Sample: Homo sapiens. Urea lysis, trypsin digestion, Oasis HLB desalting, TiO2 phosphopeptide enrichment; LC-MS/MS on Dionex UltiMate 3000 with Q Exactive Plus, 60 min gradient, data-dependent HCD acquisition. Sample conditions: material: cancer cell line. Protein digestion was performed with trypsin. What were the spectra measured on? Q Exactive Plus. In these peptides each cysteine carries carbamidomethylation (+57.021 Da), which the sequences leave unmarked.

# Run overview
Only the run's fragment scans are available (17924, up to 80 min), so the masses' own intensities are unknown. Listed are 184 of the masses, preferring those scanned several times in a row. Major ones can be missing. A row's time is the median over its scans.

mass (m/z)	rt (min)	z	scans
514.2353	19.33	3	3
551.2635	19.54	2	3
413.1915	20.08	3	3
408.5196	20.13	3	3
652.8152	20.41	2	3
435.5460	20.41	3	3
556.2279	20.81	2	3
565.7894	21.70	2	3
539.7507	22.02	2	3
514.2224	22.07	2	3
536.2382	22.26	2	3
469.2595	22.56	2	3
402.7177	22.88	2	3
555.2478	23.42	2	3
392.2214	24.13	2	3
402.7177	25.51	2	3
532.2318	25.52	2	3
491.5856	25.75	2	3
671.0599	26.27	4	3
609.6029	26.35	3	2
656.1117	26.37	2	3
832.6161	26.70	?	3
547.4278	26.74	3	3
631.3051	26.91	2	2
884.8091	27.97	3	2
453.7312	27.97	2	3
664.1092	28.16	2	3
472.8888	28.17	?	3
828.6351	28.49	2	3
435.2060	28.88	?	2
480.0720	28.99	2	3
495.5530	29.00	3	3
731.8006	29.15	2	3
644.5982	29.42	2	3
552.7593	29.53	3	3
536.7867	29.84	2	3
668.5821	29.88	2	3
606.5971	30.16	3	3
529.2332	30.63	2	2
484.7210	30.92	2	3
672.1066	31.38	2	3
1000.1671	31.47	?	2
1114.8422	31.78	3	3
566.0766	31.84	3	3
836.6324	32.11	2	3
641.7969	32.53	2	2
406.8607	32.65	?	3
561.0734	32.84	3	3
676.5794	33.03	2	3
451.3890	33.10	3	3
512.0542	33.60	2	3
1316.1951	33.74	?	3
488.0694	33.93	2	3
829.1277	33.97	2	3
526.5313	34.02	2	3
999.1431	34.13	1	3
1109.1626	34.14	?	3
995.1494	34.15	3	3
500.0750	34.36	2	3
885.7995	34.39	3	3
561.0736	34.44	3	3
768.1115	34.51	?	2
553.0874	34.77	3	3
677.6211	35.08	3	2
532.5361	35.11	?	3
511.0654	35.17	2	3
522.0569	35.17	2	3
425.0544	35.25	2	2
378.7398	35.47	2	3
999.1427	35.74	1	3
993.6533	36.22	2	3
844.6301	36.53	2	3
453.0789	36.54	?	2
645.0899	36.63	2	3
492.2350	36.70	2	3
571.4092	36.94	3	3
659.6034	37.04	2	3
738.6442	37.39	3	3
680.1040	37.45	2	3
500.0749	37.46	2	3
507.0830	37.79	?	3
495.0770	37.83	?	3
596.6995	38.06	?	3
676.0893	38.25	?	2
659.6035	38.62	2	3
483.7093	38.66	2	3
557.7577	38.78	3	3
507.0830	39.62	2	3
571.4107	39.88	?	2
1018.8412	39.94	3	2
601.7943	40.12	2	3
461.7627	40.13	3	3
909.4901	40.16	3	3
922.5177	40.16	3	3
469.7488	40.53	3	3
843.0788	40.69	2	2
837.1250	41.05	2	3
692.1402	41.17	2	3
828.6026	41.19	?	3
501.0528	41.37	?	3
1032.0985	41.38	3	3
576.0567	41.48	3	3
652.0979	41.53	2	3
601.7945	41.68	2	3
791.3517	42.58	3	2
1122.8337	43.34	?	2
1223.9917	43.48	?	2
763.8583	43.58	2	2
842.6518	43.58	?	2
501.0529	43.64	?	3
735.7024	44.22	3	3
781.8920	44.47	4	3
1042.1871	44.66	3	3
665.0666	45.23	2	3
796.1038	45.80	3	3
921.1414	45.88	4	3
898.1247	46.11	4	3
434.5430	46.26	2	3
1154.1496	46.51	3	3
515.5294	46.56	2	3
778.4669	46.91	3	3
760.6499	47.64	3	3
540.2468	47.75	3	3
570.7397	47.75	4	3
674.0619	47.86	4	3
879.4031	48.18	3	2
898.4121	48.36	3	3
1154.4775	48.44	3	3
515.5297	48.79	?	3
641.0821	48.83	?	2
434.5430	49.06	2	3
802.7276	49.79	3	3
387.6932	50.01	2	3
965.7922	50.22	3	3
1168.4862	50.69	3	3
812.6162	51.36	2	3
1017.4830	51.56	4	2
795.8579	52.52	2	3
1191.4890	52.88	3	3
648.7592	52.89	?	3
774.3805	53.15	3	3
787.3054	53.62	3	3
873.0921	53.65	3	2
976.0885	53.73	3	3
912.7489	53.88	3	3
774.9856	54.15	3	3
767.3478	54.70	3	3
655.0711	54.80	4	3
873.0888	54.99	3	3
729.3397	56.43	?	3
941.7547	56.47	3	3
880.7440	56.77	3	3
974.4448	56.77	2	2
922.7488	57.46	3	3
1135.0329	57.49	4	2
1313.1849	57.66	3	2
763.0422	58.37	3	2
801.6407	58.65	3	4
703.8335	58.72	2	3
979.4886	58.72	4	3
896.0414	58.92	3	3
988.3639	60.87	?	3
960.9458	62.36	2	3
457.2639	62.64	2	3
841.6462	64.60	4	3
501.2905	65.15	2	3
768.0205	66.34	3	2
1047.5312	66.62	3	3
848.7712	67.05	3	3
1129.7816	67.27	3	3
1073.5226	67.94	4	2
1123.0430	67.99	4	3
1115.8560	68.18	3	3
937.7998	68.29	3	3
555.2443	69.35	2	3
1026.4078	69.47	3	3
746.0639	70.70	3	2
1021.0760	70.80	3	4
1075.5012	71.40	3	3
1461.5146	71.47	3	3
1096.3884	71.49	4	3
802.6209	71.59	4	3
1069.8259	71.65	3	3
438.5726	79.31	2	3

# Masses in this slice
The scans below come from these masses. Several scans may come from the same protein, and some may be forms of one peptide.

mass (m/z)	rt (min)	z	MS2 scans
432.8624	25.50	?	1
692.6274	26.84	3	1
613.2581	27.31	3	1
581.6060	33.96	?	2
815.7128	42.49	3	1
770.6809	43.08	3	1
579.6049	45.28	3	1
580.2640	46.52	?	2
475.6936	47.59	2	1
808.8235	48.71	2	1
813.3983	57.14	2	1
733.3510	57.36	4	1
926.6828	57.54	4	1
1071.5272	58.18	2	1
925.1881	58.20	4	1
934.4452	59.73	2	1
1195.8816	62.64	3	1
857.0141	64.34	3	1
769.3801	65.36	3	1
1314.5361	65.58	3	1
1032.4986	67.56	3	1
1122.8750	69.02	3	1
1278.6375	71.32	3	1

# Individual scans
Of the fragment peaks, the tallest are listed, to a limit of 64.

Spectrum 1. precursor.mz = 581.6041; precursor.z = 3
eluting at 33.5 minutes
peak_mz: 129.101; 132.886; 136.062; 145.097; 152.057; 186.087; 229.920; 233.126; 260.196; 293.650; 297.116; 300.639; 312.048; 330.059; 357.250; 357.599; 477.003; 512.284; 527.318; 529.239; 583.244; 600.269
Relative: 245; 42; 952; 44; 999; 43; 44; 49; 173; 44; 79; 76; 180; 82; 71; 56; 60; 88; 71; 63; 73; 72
Matches:
  QGQSQAASSSSVTS[Phospho]PIK [0.65]
  QGQSQAASSSSVT[Phospho]SPIK [0.10]
Protein: Cyclin-T2 (CCNT2, O60583), if the peptide is right
Annotation for the first candidate: y1-H2O = 129.101, b2 = 186.087, y2 = 260.196, b3-NH3 = 297.116, y3 = 357.250, y5-H3PO4 = 527.318, b5 = 529.239, b6-NH3 = 583.244, b6 = 600.269

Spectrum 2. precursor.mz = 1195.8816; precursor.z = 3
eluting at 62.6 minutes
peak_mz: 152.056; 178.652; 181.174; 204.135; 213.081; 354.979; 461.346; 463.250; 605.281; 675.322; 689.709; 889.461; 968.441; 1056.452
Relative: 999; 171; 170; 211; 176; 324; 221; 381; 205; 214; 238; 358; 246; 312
Matches:
  GISEDSHLESLQDVGQSAAPTFM[Oxidation]IS[Phospho]PETVTGTGK [0.55]
Protein: Microtubule-associated protein 4 (MAP4, P27816), if the peptide is right
Annotation: y2 = 204.135, y5 = 463.250, y9 = 889.461, b9 = 968.441, y10 = 1056.452

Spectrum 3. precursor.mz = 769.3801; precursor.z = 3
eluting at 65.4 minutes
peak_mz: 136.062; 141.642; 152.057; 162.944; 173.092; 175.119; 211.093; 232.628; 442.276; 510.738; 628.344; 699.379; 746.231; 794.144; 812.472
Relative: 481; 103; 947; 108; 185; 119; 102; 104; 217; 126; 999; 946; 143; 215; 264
Matches:
  TALPTSGSS[Phospho]AGELELLAGEVPAR [0.25]
  TALPTSGS[Phospho]SAGELELLAGEVPAR [0.25]
  TALPTS[Phospho]GSSAGELELLAGEVPAR [0.25]
  TALPT[Phospho]SGSSAGELELLAGEVPAR [0.15]
Protein: Epsin-1 (EPN1, Q9Y6I3)
Annotation for the first candidate: b2 = 173.092, y1 = 175.119, y4 = 442.276, y6 = 628.344, y7 = 699.379, y8 = 812.472

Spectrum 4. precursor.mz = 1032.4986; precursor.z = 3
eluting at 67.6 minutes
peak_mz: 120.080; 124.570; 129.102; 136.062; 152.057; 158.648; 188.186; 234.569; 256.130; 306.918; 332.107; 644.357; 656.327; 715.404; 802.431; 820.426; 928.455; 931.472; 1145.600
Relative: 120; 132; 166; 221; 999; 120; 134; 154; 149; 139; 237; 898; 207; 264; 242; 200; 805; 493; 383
Matches:
  DSELKT[Phospho]PPS[Phospho]VGPPSVTVVTLESAPSALEK [0.30]
  DSELKT[Phospho]PPSVGPPS[Phospho]VTVVTLESAPSALEK [0.20]
  DSELKT[Phospho]PPSVGPPSVT[Phospho]VVTLESAPSALEK [0.20]
Protein: Msx2-interacting protein (SPEN, Q96T58), if the peptide is right
Annotation for the first candidate: y1-H2O = 129.102, internal-SAP = 256.130, b3 = 332.107, y6 = 644.357, b6-H3PO4 = 656.327, y7 = 715.404, y8 = 802.431, y9 = 931.472, y11 = 1145.600

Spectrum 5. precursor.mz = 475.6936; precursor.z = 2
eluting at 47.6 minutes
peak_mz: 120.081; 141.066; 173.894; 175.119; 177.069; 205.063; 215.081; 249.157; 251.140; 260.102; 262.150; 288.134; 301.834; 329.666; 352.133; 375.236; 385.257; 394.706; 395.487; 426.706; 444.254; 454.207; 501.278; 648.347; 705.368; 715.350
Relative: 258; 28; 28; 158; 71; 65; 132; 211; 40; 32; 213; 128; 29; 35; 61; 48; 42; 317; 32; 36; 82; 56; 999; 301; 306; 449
Matches:
  M[Oxidation]GFGS[Phospho]ISR [0.99]
Protein: Kazrin (KAZN, Q674X7)
Annotation: Imm-F = 120.081, b2-CH4SO = 141.066, y1 = 175.119, a2 = 177.069, b2 = 205.063, y5-H3PO4++ = 251.140, y2 = 262.150, b3-CH4SO = 288.134, b3 = 352.133, y3 = 375.236, precursor-H3PO4++ = 426.706, y4-H3PO4 = 444.254, y5-H3PO4 = 501.278, y6-H3PO4 = 648.347, y7-H3PO4 = 705.368

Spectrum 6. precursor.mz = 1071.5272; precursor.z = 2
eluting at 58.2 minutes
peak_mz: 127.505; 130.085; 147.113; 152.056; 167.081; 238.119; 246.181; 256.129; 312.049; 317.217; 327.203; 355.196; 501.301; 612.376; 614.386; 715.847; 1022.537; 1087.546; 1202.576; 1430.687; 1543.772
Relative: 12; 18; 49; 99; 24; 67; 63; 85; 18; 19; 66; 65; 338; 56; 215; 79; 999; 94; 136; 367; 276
Matches:
  TLQRLSS[Phospho]GFDDIDLPSAVK [0.40]
  TLQRLS[Phospho]SGFDDIDLPSAVK [0.40]
  T[Phospho]LQRLSSGFDDIDLPSAVK [0.10]
Protein: Plakophilin-3 (PKP3, Q9Y446)
Annotation for the first candidate: y1-NH3 = 130.085, y1 = 147.113, internal-PSA-H2O = 238.119, y2 = 246.181, internal-PSA = 256.129, y3 = 317.217, internal-PSAV = 355.196, y5 = 501.301, b5 = 612.376, y6 = 614.386, b13-H3PO4++ = 715.847, precursor-H3PO4++ = 1022.537, b10-H3PO4 = 1087.546, b11-H3PO4 = 1202.576, b13-H3PO4 = 1430.687, b14-H3PO4 = 1543.772

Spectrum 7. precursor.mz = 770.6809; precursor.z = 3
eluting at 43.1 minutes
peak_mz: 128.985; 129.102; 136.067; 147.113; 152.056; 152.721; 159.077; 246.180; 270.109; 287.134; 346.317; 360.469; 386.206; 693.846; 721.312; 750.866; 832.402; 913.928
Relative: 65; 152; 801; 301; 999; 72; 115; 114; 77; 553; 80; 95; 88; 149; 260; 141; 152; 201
Matches:
  TGQVYYNTDDEREGGS[Phospho]VLVK [0.45]
  TGQVYYNT[Phospho]DDEREGGSVLVK [0.45]
Protein: Grainyhead-like protein 2 homolog (GRHL2, Q6ISB3)
Annotation for the first candidate: y1-H2O = 129.102, y1 = 147.113, b2 = 159.077, y2 = 246.180, b3-NH3 = 270.109, b3 = 287.134, b4 = 386.206, y13-H3PO4++ = 693.846, y14-H3PO4++ = 750.866, y15-H3PO4++ = 832.402, y16-H3PO4++ = 913.928

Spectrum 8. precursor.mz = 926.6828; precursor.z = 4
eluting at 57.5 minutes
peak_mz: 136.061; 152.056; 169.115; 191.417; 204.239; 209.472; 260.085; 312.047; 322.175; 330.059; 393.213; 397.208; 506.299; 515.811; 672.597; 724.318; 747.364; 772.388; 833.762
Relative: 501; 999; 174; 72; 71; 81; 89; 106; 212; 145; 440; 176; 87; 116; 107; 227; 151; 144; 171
Matches:
  [Gln->pyro-Glu]-QLPALDGSLMGPES[Phospho]PPAQEEEAPVS[Phospho]PHKKPAPQK [0.40]
  [Gln->pyro-Glu]-QLPALDGS[Phospho]LMGPESPPAQEEEAPVS[Phospho]PHKKPAPQK [0.15]
  [Gln->pyro-Glu]-QLPALDGS[Phospho]LMGPES[Phospho]PPAQEEEAPVSPHKKPAPQK [0.05]
Protein: Protein KRI1 homolog (KRI1, Q8N9T8), if the peptide is right
Annotation for the first candidate: internal-DGS = 260.085, b3 = 322.175, b4 = 393.213, internal-PALD = 397.208, b5 = 506.299, y9++ = 515.811, b8-H2O = 747.364

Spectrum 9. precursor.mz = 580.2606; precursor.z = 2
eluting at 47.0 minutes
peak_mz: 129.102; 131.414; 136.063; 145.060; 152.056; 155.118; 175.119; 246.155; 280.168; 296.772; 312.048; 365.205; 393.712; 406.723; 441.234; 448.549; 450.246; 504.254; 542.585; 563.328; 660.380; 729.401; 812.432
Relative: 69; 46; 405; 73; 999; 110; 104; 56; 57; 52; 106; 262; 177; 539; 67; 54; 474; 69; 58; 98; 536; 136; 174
Matches:
  SGSTS[Phospho]PLGFAR [0.99]
Protein: Serine/threonine-protein kinase ULK1 (ULK1, O75385)
Annotation: b2 = 145.060, y1 = 175.119, y2 = 246.155, y7-H3PO4++ = 365.205, y4 = 450.246, y5 = 563.328, y6 = 660.380, y7-H3PO4 = 729.401

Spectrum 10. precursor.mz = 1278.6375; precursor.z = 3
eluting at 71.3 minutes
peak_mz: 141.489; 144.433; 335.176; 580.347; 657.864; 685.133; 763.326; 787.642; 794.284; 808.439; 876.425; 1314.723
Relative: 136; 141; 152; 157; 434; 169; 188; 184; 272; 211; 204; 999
Matches:
  LQGELLPTYTHYLPPGS[Phospho]PTPYNPPLAGAPMPLTHL [0.20]
  LQGELLPTYTHYLPPGSPT[Phospho]PYNPPLAGAPMPLTHL [0.15]
  LQGELLPTYTHY[Phospho]LPPGSPTPYNPPLAGAPMPLTHL [0.10]
  LQGELLPTY[Phospho]THYLPPGSPTPYNPPLAGAPMPLTHL [0.05]
Protein: Transcription factor SOX-15 (SOX15, O60248), if the peptide is right
Annotation for the first candidate: y5 = 580.347, y13++ = 657.864, y7 = 808.439, y13 = 1314.723

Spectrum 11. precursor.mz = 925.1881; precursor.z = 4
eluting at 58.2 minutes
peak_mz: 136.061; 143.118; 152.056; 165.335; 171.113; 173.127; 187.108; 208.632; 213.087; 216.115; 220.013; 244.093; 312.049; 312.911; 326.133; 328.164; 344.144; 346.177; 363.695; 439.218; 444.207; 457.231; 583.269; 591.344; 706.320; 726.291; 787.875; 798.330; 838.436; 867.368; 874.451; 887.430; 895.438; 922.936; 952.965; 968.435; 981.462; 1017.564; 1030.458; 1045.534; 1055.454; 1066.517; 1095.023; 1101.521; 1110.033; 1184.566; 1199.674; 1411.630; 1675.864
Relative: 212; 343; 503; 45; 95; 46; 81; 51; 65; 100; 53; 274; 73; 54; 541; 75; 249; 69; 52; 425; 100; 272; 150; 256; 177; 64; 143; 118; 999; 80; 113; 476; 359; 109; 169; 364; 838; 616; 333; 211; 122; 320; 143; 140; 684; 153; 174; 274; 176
Matches:
  GISEDSHLESLQDVGQSAAPTFMIS[Phospho]PETVTGTGKK [0.90]
Protein: Microtubule-associated protein 4 (MAP4, P27816)
Annotation: a2 = 143.118, b2 = 171.113, y4-NH3++ = 208.632, internal-QD = 244.093, internal-PTF-H2O = 328.164, internal-PTF = 346.177, internal-SLQD = 444.207, y6 = 591.344, b13++ = 706.320, b7 = 726.291, y16-H3PO4++ = 838.436, y16++ = 887.430, y17++ = 922.936, b9 = 968.435, y10 = 1017.564, y21-H3PO4++ = 1045.534, b10 = 1055.454, y11 = 1184.566, y12-H3PO4 = 1199.674, b13 = 1411.630, y16-H3PO4 = 1675.864

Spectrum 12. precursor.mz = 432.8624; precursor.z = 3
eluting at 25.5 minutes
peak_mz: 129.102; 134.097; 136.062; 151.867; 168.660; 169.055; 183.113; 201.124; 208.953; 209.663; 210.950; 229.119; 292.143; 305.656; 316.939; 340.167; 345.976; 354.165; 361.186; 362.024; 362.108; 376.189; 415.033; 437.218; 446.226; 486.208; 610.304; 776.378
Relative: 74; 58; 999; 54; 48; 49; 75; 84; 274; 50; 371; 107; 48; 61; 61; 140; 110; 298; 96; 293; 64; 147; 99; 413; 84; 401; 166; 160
Matches:
  LDPPPS[Phospho]PHSNR [0.99]
Protein: Arf-GAP with GTPase, ANK repeat and PH domain-containing protein 3 (AGAP3, Q96P47)
Annotation: a2 = 201.124, b2 = 229.119, y5++ = 305.656, y6-H3PO4++ = 340.167, internal-PPS[Phospho] = 362.108, y3 = 376.189, y8-H3PO4++ = 437.218, y8++ = 486.208, y5 = 610.304, y7-H3PO4 = 776.378

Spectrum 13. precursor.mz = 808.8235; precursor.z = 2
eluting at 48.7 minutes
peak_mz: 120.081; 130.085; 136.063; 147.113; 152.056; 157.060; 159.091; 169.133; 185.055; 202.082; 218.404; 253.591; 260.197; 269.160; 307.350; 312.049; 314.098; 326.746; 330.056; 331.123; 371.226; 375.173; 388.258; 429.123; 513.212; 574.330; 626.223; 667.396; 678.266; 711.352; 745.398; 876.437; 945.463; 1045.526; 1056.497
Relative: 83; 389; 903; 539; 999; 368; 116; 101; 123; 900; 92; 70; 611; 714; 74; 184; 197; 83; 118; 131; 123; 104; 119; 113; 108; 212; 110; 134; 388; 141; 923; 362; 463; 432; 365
Matches:
  SNEDQS[Phospho]MGNWQIK [0.99]
Protein: Prelamin-A/C (LMNA, P02545)
Annotation: y1-NH3 = 130.085, y1 = 147.113, Imm-W = 159.091, b2-NH3 = 185.055, b2 = 202.082, y2 = 260.197, b3-NH3 = 314.098, b3 = 331.123, y3-NH3 = 371.226, y3 = 388.258, b4-NH3 = 429.123, y8-H2O++ = 513.212, y4 = 574.330, y6 = 745.398, y7 = 876.437, y8-H3PO4 = 945.463

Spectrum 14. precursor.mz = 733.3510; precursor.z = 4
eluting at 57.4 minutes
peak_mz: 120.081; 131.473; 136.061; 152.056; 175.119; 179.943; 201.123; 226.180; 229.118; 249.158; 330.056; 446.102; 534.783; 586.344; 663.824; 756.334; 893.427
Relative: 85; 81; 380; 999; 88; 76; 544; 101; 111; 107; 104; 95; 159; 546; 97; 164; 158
Matches:
  DLQYITVSKEELSSGDSLS[Phospho]PDPWKR [0.40]
  DLQYITVSKEELSSGDS[Phospho]LSPDPWKR [0.10]
  DLQYITVSKEELSS[Phospho]GDSLSPDPWKR [0.10]
Protein: Afadin (AFDN, P55196), if the peptide is right
Annotation for the first candidate: y1 = 175.119, a2 = 201.123, b2 = 229.118, y4 = 586.344, y12-H3PO4++ = 663.824, y13++ = 756.334

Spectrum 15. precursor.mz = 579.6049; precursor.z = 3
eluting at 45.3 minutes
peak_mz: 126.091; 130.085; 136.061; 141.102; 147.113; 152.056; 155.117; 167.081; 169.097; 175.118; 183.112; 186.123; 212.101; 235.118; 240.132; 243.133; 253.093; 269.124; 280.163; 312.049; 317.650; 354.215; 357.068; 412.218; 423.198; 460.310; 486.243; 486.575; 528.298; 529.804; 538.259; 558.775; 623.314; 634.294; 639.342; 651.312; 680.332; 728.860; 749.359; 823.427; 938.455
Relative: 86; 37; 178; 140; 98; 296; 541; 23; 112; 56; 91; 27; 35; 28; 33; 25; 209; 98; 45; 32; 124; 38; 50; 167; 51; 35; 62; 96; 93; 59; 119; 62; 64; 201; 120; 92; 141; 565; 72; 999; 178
Matches:
  S[Phospho]IPNGLHDPSSTYIR [0.99]
Protein: Coiled-coil domain-containing protein 85C (CCDC85C, A6NKD9)
Annotation: y1 = 175.118, b2-H3PO4 = 183.112, internal-PN = 212.101, a2 = 253.093, internal-PNG = 269.124, b3-H3PO4 = 280.163, y7++ = 412.218, internal-GLHD = 423.198, y13+++ = 486.243, y13+++ 13C = 486.575, y9++ = 538.259, y11++ = 623.314, internal-PNGLHD = 634.294, y5 = 639.342, y12++ = 680.332, y13++ = 728.860, y7 = 823.427, y8 = 938.455

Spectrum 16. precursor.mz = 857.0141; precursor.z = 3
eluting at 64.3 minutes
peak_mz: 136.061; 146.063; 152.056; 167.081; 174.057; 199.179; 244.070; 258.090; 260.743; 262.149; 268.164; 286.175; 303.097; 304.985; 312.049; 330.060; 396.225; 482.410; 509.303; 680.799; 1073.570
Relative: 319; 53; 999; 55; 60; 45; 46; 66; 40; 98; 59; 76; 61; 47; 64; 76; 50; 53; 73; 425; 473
Matches:
  [Acetyl]-METDES[Phospho]PSPLPCGPAGEAVMESR [0.30]
  [Acetyl]-METDESPS[Phospho]PLPCGPAGEAVMESR [0.25]
Protein: Microprocessor complex subunit DGCR8 (DGCR8, Q8WYQ5), if the peptide is right
Annotation for the first candidate: a1 = 146.063, b1 = 174.057, y2 = 262.149, b2 = 303.097, y13++ = 680.799

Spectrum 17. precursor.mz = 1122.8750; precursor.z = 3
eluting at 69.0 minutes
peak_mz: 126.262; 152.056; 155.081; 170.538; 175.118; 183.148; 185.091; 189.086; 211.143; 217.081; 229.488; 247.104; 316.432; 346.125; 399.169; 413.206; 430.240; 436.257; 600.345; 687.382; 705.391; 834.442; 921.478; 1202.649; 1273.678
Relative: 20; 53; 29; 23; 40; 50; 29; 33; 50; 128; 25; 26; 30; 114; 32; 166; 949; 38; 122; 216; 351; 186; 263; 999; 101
Matches:
  VSTS[Phospho]PVGLPSIDPSGSSPSSSSAPLASFSGIPGTR [0.15]
  VSTSPVGLPSIDPSGSS[Phospho]PSSSSAPLASFSGIPGTR [0.15]
Protein: Isoform 6 of Ankyrin repeat and KH domain-containing protein 1 (ANKHD1, Q8IWZ3-6) (or a close relative), if the peptide is right
Annotation for the first candidate: internal-PG = 155.081, y1 = 175.118, internal-LP-CO = 183.148, internal-PS = 185.091, internal-ST = 189.086, internal-LP = 211.143, y4 = 430.240, y6 = 600.345, y7 = 687.382, y8 = 834.442, y9 = 921.478, y12 = 1202.649, y13 = 1273.678

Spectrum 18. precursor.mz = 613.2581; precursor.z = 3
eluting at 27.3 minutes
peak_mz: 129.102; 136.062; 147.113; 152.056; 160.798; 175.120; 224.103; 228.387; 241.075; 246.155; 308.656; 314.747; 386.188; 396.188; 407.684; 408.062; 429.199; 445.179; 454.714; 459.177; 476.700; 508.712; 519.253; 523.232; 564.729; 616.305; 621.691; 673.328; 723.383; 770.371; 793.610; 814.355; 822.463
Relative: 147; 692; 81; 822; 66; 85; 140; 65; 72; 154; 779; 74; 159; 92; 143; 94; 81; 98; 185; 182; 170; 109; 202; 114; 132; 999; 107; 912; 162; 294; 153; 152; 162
Matches: unknown

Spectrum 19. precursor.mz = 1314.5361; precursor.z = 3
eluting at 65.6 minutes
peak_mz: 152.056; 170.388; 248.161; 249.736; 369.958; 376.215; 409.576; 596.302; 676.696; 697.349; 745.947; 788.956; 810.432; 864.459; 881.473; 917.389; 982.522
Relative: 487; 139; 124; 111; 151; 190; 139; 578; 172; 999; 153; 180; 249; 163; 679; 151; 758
Matches:
  KGELMENDQDAMEYS[Phospho]S[Phospho]EEEEVDLQTALTGYQTK [0.40]
  KGELMENDQDAMEY[Phospho]S[Phospho]SEEEEVDLQTALTGYQTK [0.25]
  KGELMENDQDAMEY[Phospho]SS[Phospho]EEEEVDLQTALTGYQTK [0.25]
Protein: Probable ATP-dependent RNA helicase DDX46 (DDX46, Q7L014)
Annotation for the first candidate: y2 = 248.161, y3 = 376.215, y5 = 596.302, y6 = 697.349, y7 = 810.432, y8-NH3 = 864.459, y8 = 881.473, b8 = 917.389, y9 = 982.522

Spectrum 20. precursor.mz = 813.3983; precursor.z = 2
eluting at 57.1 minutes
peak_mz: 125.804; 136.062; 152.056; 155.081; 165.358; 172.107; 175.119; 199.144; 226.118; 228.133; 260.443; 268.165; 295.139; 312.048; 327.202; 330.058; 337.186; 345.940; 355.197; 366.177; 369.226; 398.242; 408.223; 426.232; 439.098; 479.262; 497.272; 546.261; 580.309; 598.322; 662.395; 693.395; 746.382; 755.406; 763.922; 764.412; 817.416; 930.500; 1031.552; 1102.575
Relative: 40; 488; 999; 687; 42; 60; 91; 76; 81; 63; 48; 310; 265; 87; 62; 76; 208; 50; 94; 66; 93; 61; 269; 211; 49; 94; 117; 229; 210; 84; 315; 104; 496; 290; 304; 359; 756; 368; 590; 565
Matches:
  PGLSAATLASLGGTSS[Phospho]R [0.35]
  PGLSAATLASLGGTS[Phospho]SR [0.35]
  PGLSAATLASLGGT[Phospho]SSR [0.20]
Protein: Leucine-rich repeat flightless-interacting protein 1 (LRRFIP1, Q32MZ4)
Annotation for the first candidate: b2 = 155.081, y1 = 175.119, internal-LGG = 228.133, b3 = 268.165, a4 = 327.202, b4-H2O = 337.186, b4 = 355.197, a5 = 398.242, b5-H2O = 408.223, b5 = 426.232, b6-H2O = 479.262, b6 = 497.272, y6-H3PO4 = 546.261, b7-H2O = 580.309, b7 = 598.322, b8-H2O = 693.395, y8-H3PO4 = 746.382, precursor-H3PO4++ = 764.412, y9-H3PO4 = 817.416, y10-H3PO4 = 930.500, y11-H3PO4 = 1031.552, y12-H3PO4 = 1102.575

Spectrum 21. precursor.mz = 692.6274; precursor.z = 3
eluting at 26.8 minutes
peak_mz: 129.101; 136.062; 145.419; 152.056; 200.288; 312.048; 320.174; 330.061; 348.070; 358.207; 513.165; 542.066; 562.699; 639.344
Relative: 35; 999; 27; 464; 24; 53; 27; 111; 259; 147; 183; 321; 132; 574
Matches:
  ADHRS[Phospho]S[Phospho]PNVANQPPSPGGK [0.60]
Protein: Afadin (AFDN, P55196), if the peptide is right
Annotation: y1-H2O = 129.101, y7++ = 320.174, y4 = 358.207, b8++ = 513.165, b9++ = 562.699, y7 = 639.344

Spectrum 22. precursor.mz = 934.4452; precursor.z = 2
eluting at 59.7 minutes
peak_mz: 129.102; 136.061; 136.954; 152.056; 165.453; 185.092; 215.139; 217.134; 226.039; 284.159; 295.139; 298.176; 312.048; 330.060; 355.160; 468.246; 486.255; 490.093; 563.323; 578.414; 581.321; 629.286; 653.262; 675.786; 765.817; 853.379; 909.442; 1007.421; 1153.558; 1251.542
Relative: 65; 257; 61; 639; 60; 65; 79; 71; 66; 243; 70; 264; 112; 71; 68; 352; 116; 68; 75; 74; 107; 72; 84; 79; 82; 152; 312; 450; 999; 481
Matches:
  STLTTLPFPGAEANS[Phospho]PGK [0.60]
Protein: Macrophage immunometabolism regulator (MACIR, Q96GV9), if the peptide is right
Annotation: y1-H2O = 129.102, internal-TL = 215.139, b3-H2O = 284.159, internal-PGAE = 355.160, b5-H2O = 486.255, y6 = 653.262, y10-H3PO4 = 909.442, y10 = 1007.421, y12-H3PO4 = 1153.558, y12 = 1251.542

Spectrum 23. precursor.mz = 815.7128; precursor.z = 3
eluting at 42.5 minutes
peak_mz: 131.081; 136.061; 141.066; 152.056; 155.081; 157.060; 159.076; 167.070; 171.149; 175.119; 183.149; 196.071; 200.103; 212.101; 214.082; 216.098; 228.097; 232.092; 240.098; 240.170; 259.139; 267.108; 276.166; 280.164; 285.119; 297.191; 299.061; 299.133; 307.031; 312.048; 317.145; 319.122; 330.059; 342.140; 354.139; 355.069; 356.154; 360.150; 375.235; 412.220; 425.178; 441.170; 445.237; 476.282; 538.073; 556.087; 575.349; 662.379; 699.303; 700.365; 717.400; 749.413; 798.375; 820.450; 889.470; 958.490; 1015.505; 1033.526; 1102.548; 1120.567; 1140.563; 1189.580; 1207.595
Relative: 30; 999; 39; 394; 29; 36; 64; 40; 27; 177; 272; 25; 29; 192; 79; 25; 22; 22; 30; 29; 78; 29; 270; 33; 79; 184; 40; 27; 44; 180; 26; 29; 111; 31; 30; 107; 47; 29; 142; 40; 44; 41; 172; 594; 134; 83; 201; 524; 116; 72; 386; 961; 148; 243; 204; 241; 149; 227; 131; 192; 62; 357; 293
Matches:
  ASASGSGAQVGGPISSGSS[Phospho]ASSVTVTR [0.90]
  ASASGSGAQVGGPISSGS[Phospho]SASSVTVTR [0.05]
Protein: Prelamin-A/C (LMNA, P02545)
Annotation for the first candidate: a2 = 131.081, b2-H2O = 141.066, internal-GP = 155.081, b2 = 159.076, y1 = 175.119, internal-AQ = 200.103, b3-H2O = 212.101, internal-SGS-H2O = 214.082, internal-ASG = 216.098, internal-SGS = 232.092, y2-NH3 = 259.139, y2 = 276.166, b4-H2O = 299.133, b4 = 317.145, internal-SSGS = 319.122, b5-H2O = 356.154, y3 = 375.235, y9-H3PO4++ = 445.237, y4 = 476.282, y5 = 575.349, y6 = 662.379, b9-H2O = 699.303, y7 = 749.413, b10-H2O = 798.375, y8 = 820.450, y9-H3PO4 = 889.470, y11-H3PO4 = 1033.526, b14 = 1140.563, y13-H3PO4 = 1207.595

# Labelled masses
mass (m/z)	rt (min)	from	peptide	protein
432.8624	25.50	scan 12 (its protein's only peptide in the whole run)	LDPPPS[Phospho]PHSNR	AGAP3 (rests on one peptide)
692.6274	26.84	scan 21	ADHRS[Phospho]S[Phospho]PNVANQPPSPGGK (uncertain)	AFDN, if the peptide is right
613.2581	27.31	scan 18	no label	-
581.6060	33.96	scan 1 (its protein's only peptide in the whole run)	QGQSQAASSSSVTS[Phospho]PIK (uncertain)	CCNT2, if the peptide is right (rests on one peptide)
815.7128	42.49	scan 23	ASASGSGAQVGGPISSGSS[Phospho]ASSVTVTR (site uncertain)	LMNA
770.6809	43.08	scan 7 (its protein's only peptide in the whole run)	TGQVYYNTDDEREGGS[Phospho]VLVK (site uncertain)	GRHL2 (rests on one peptide)
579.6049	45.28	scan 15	S[Phospho]IPNGLHDPSSTYIR	CCDC85C
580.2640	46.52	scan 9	SGSTS[Phospho]PLGFAR	ULK1
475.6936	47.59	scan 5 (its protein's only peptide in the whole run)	M[Oxidation]GFGS[Phospho]ISR	KAZN (rests on one peptide)
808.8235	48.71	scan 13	SNEDQS[Phospho]MGNWQIK	LMNA
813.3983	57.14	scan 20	PGLSAATLASLGGTSS[Phospho]R (site uncertain)	LRRFIP1
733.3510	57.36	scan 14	DLQYITVSKEELSSGDSLS[Phospho]PDPWKR (only a guess)	AFDN, if the peptide is right
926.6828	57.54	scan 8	[Gln->pyro-Glu]-QLPALDGSLMGPES[Phospho]PPAQEEEAPVS[Phospho]PHKKPAPQK (only a guess)	KRI1, if the peptide is right
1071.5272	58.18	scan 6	TLQRLSS[Phospho]GFDDIDLPSAVK (site uncertain)	PKP3
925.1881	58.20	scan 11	GISEDSHLESLQDVGQSAAPTFMIS[Phospho]PETVTGTGKK	MAP4
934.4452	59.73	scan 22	STLTTLPFPGAEANS[Phospho]PGK (uncertain)	MACIR, if the peptide is right
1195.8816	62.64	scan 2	GISEDSHLESLQDVGQSAAPTFM[Oxidation]IS[Phospho]PETVTGTGK (uncertain)	MAP4, if the peptide is right
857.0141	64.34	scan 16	[Acetyl]-METDES[Phospho]PSPLPCGPAGEAVMESR (only a guess)	DGCR8, if the peptide is right
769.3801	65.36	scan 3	TALPTSGSS[Phospho]AGELELLAGEVPAR (site uncertain)	EPN1
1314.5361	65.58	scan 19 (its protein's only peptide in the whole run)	KGELMENDQDAMEYS[Phospho]S[Phospho]EEEEVDLQTALTGYQTK (site uncertain)	DDX46 (rests on one peptide)
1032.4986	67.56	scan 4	DSELKT[Phospho]PPS[Phospho]VGPPSVTVVTLESAPSALEK (only a guess)	SPEN, if the peptide is right
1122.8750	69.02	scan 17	VSTS[Phospho]PVGLPSIDPSGSSPSSSSAPLASFSGIPGTR (only a guess)	ANKHD1 (or a close relative), if the peptide is right
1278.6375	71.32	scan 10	LQGELLPTYTHYLPPGS[Phospho]PTPYNPPLAGAPMPLTHL (only a guess)	SOX15, if the peptide is right

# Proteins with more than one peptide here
- Scans 13 and 23: 2 peptides of Prelamin-A/C (LMNA, P02545). These scans cover residues 458-470 and 598-624 of its 664 residues.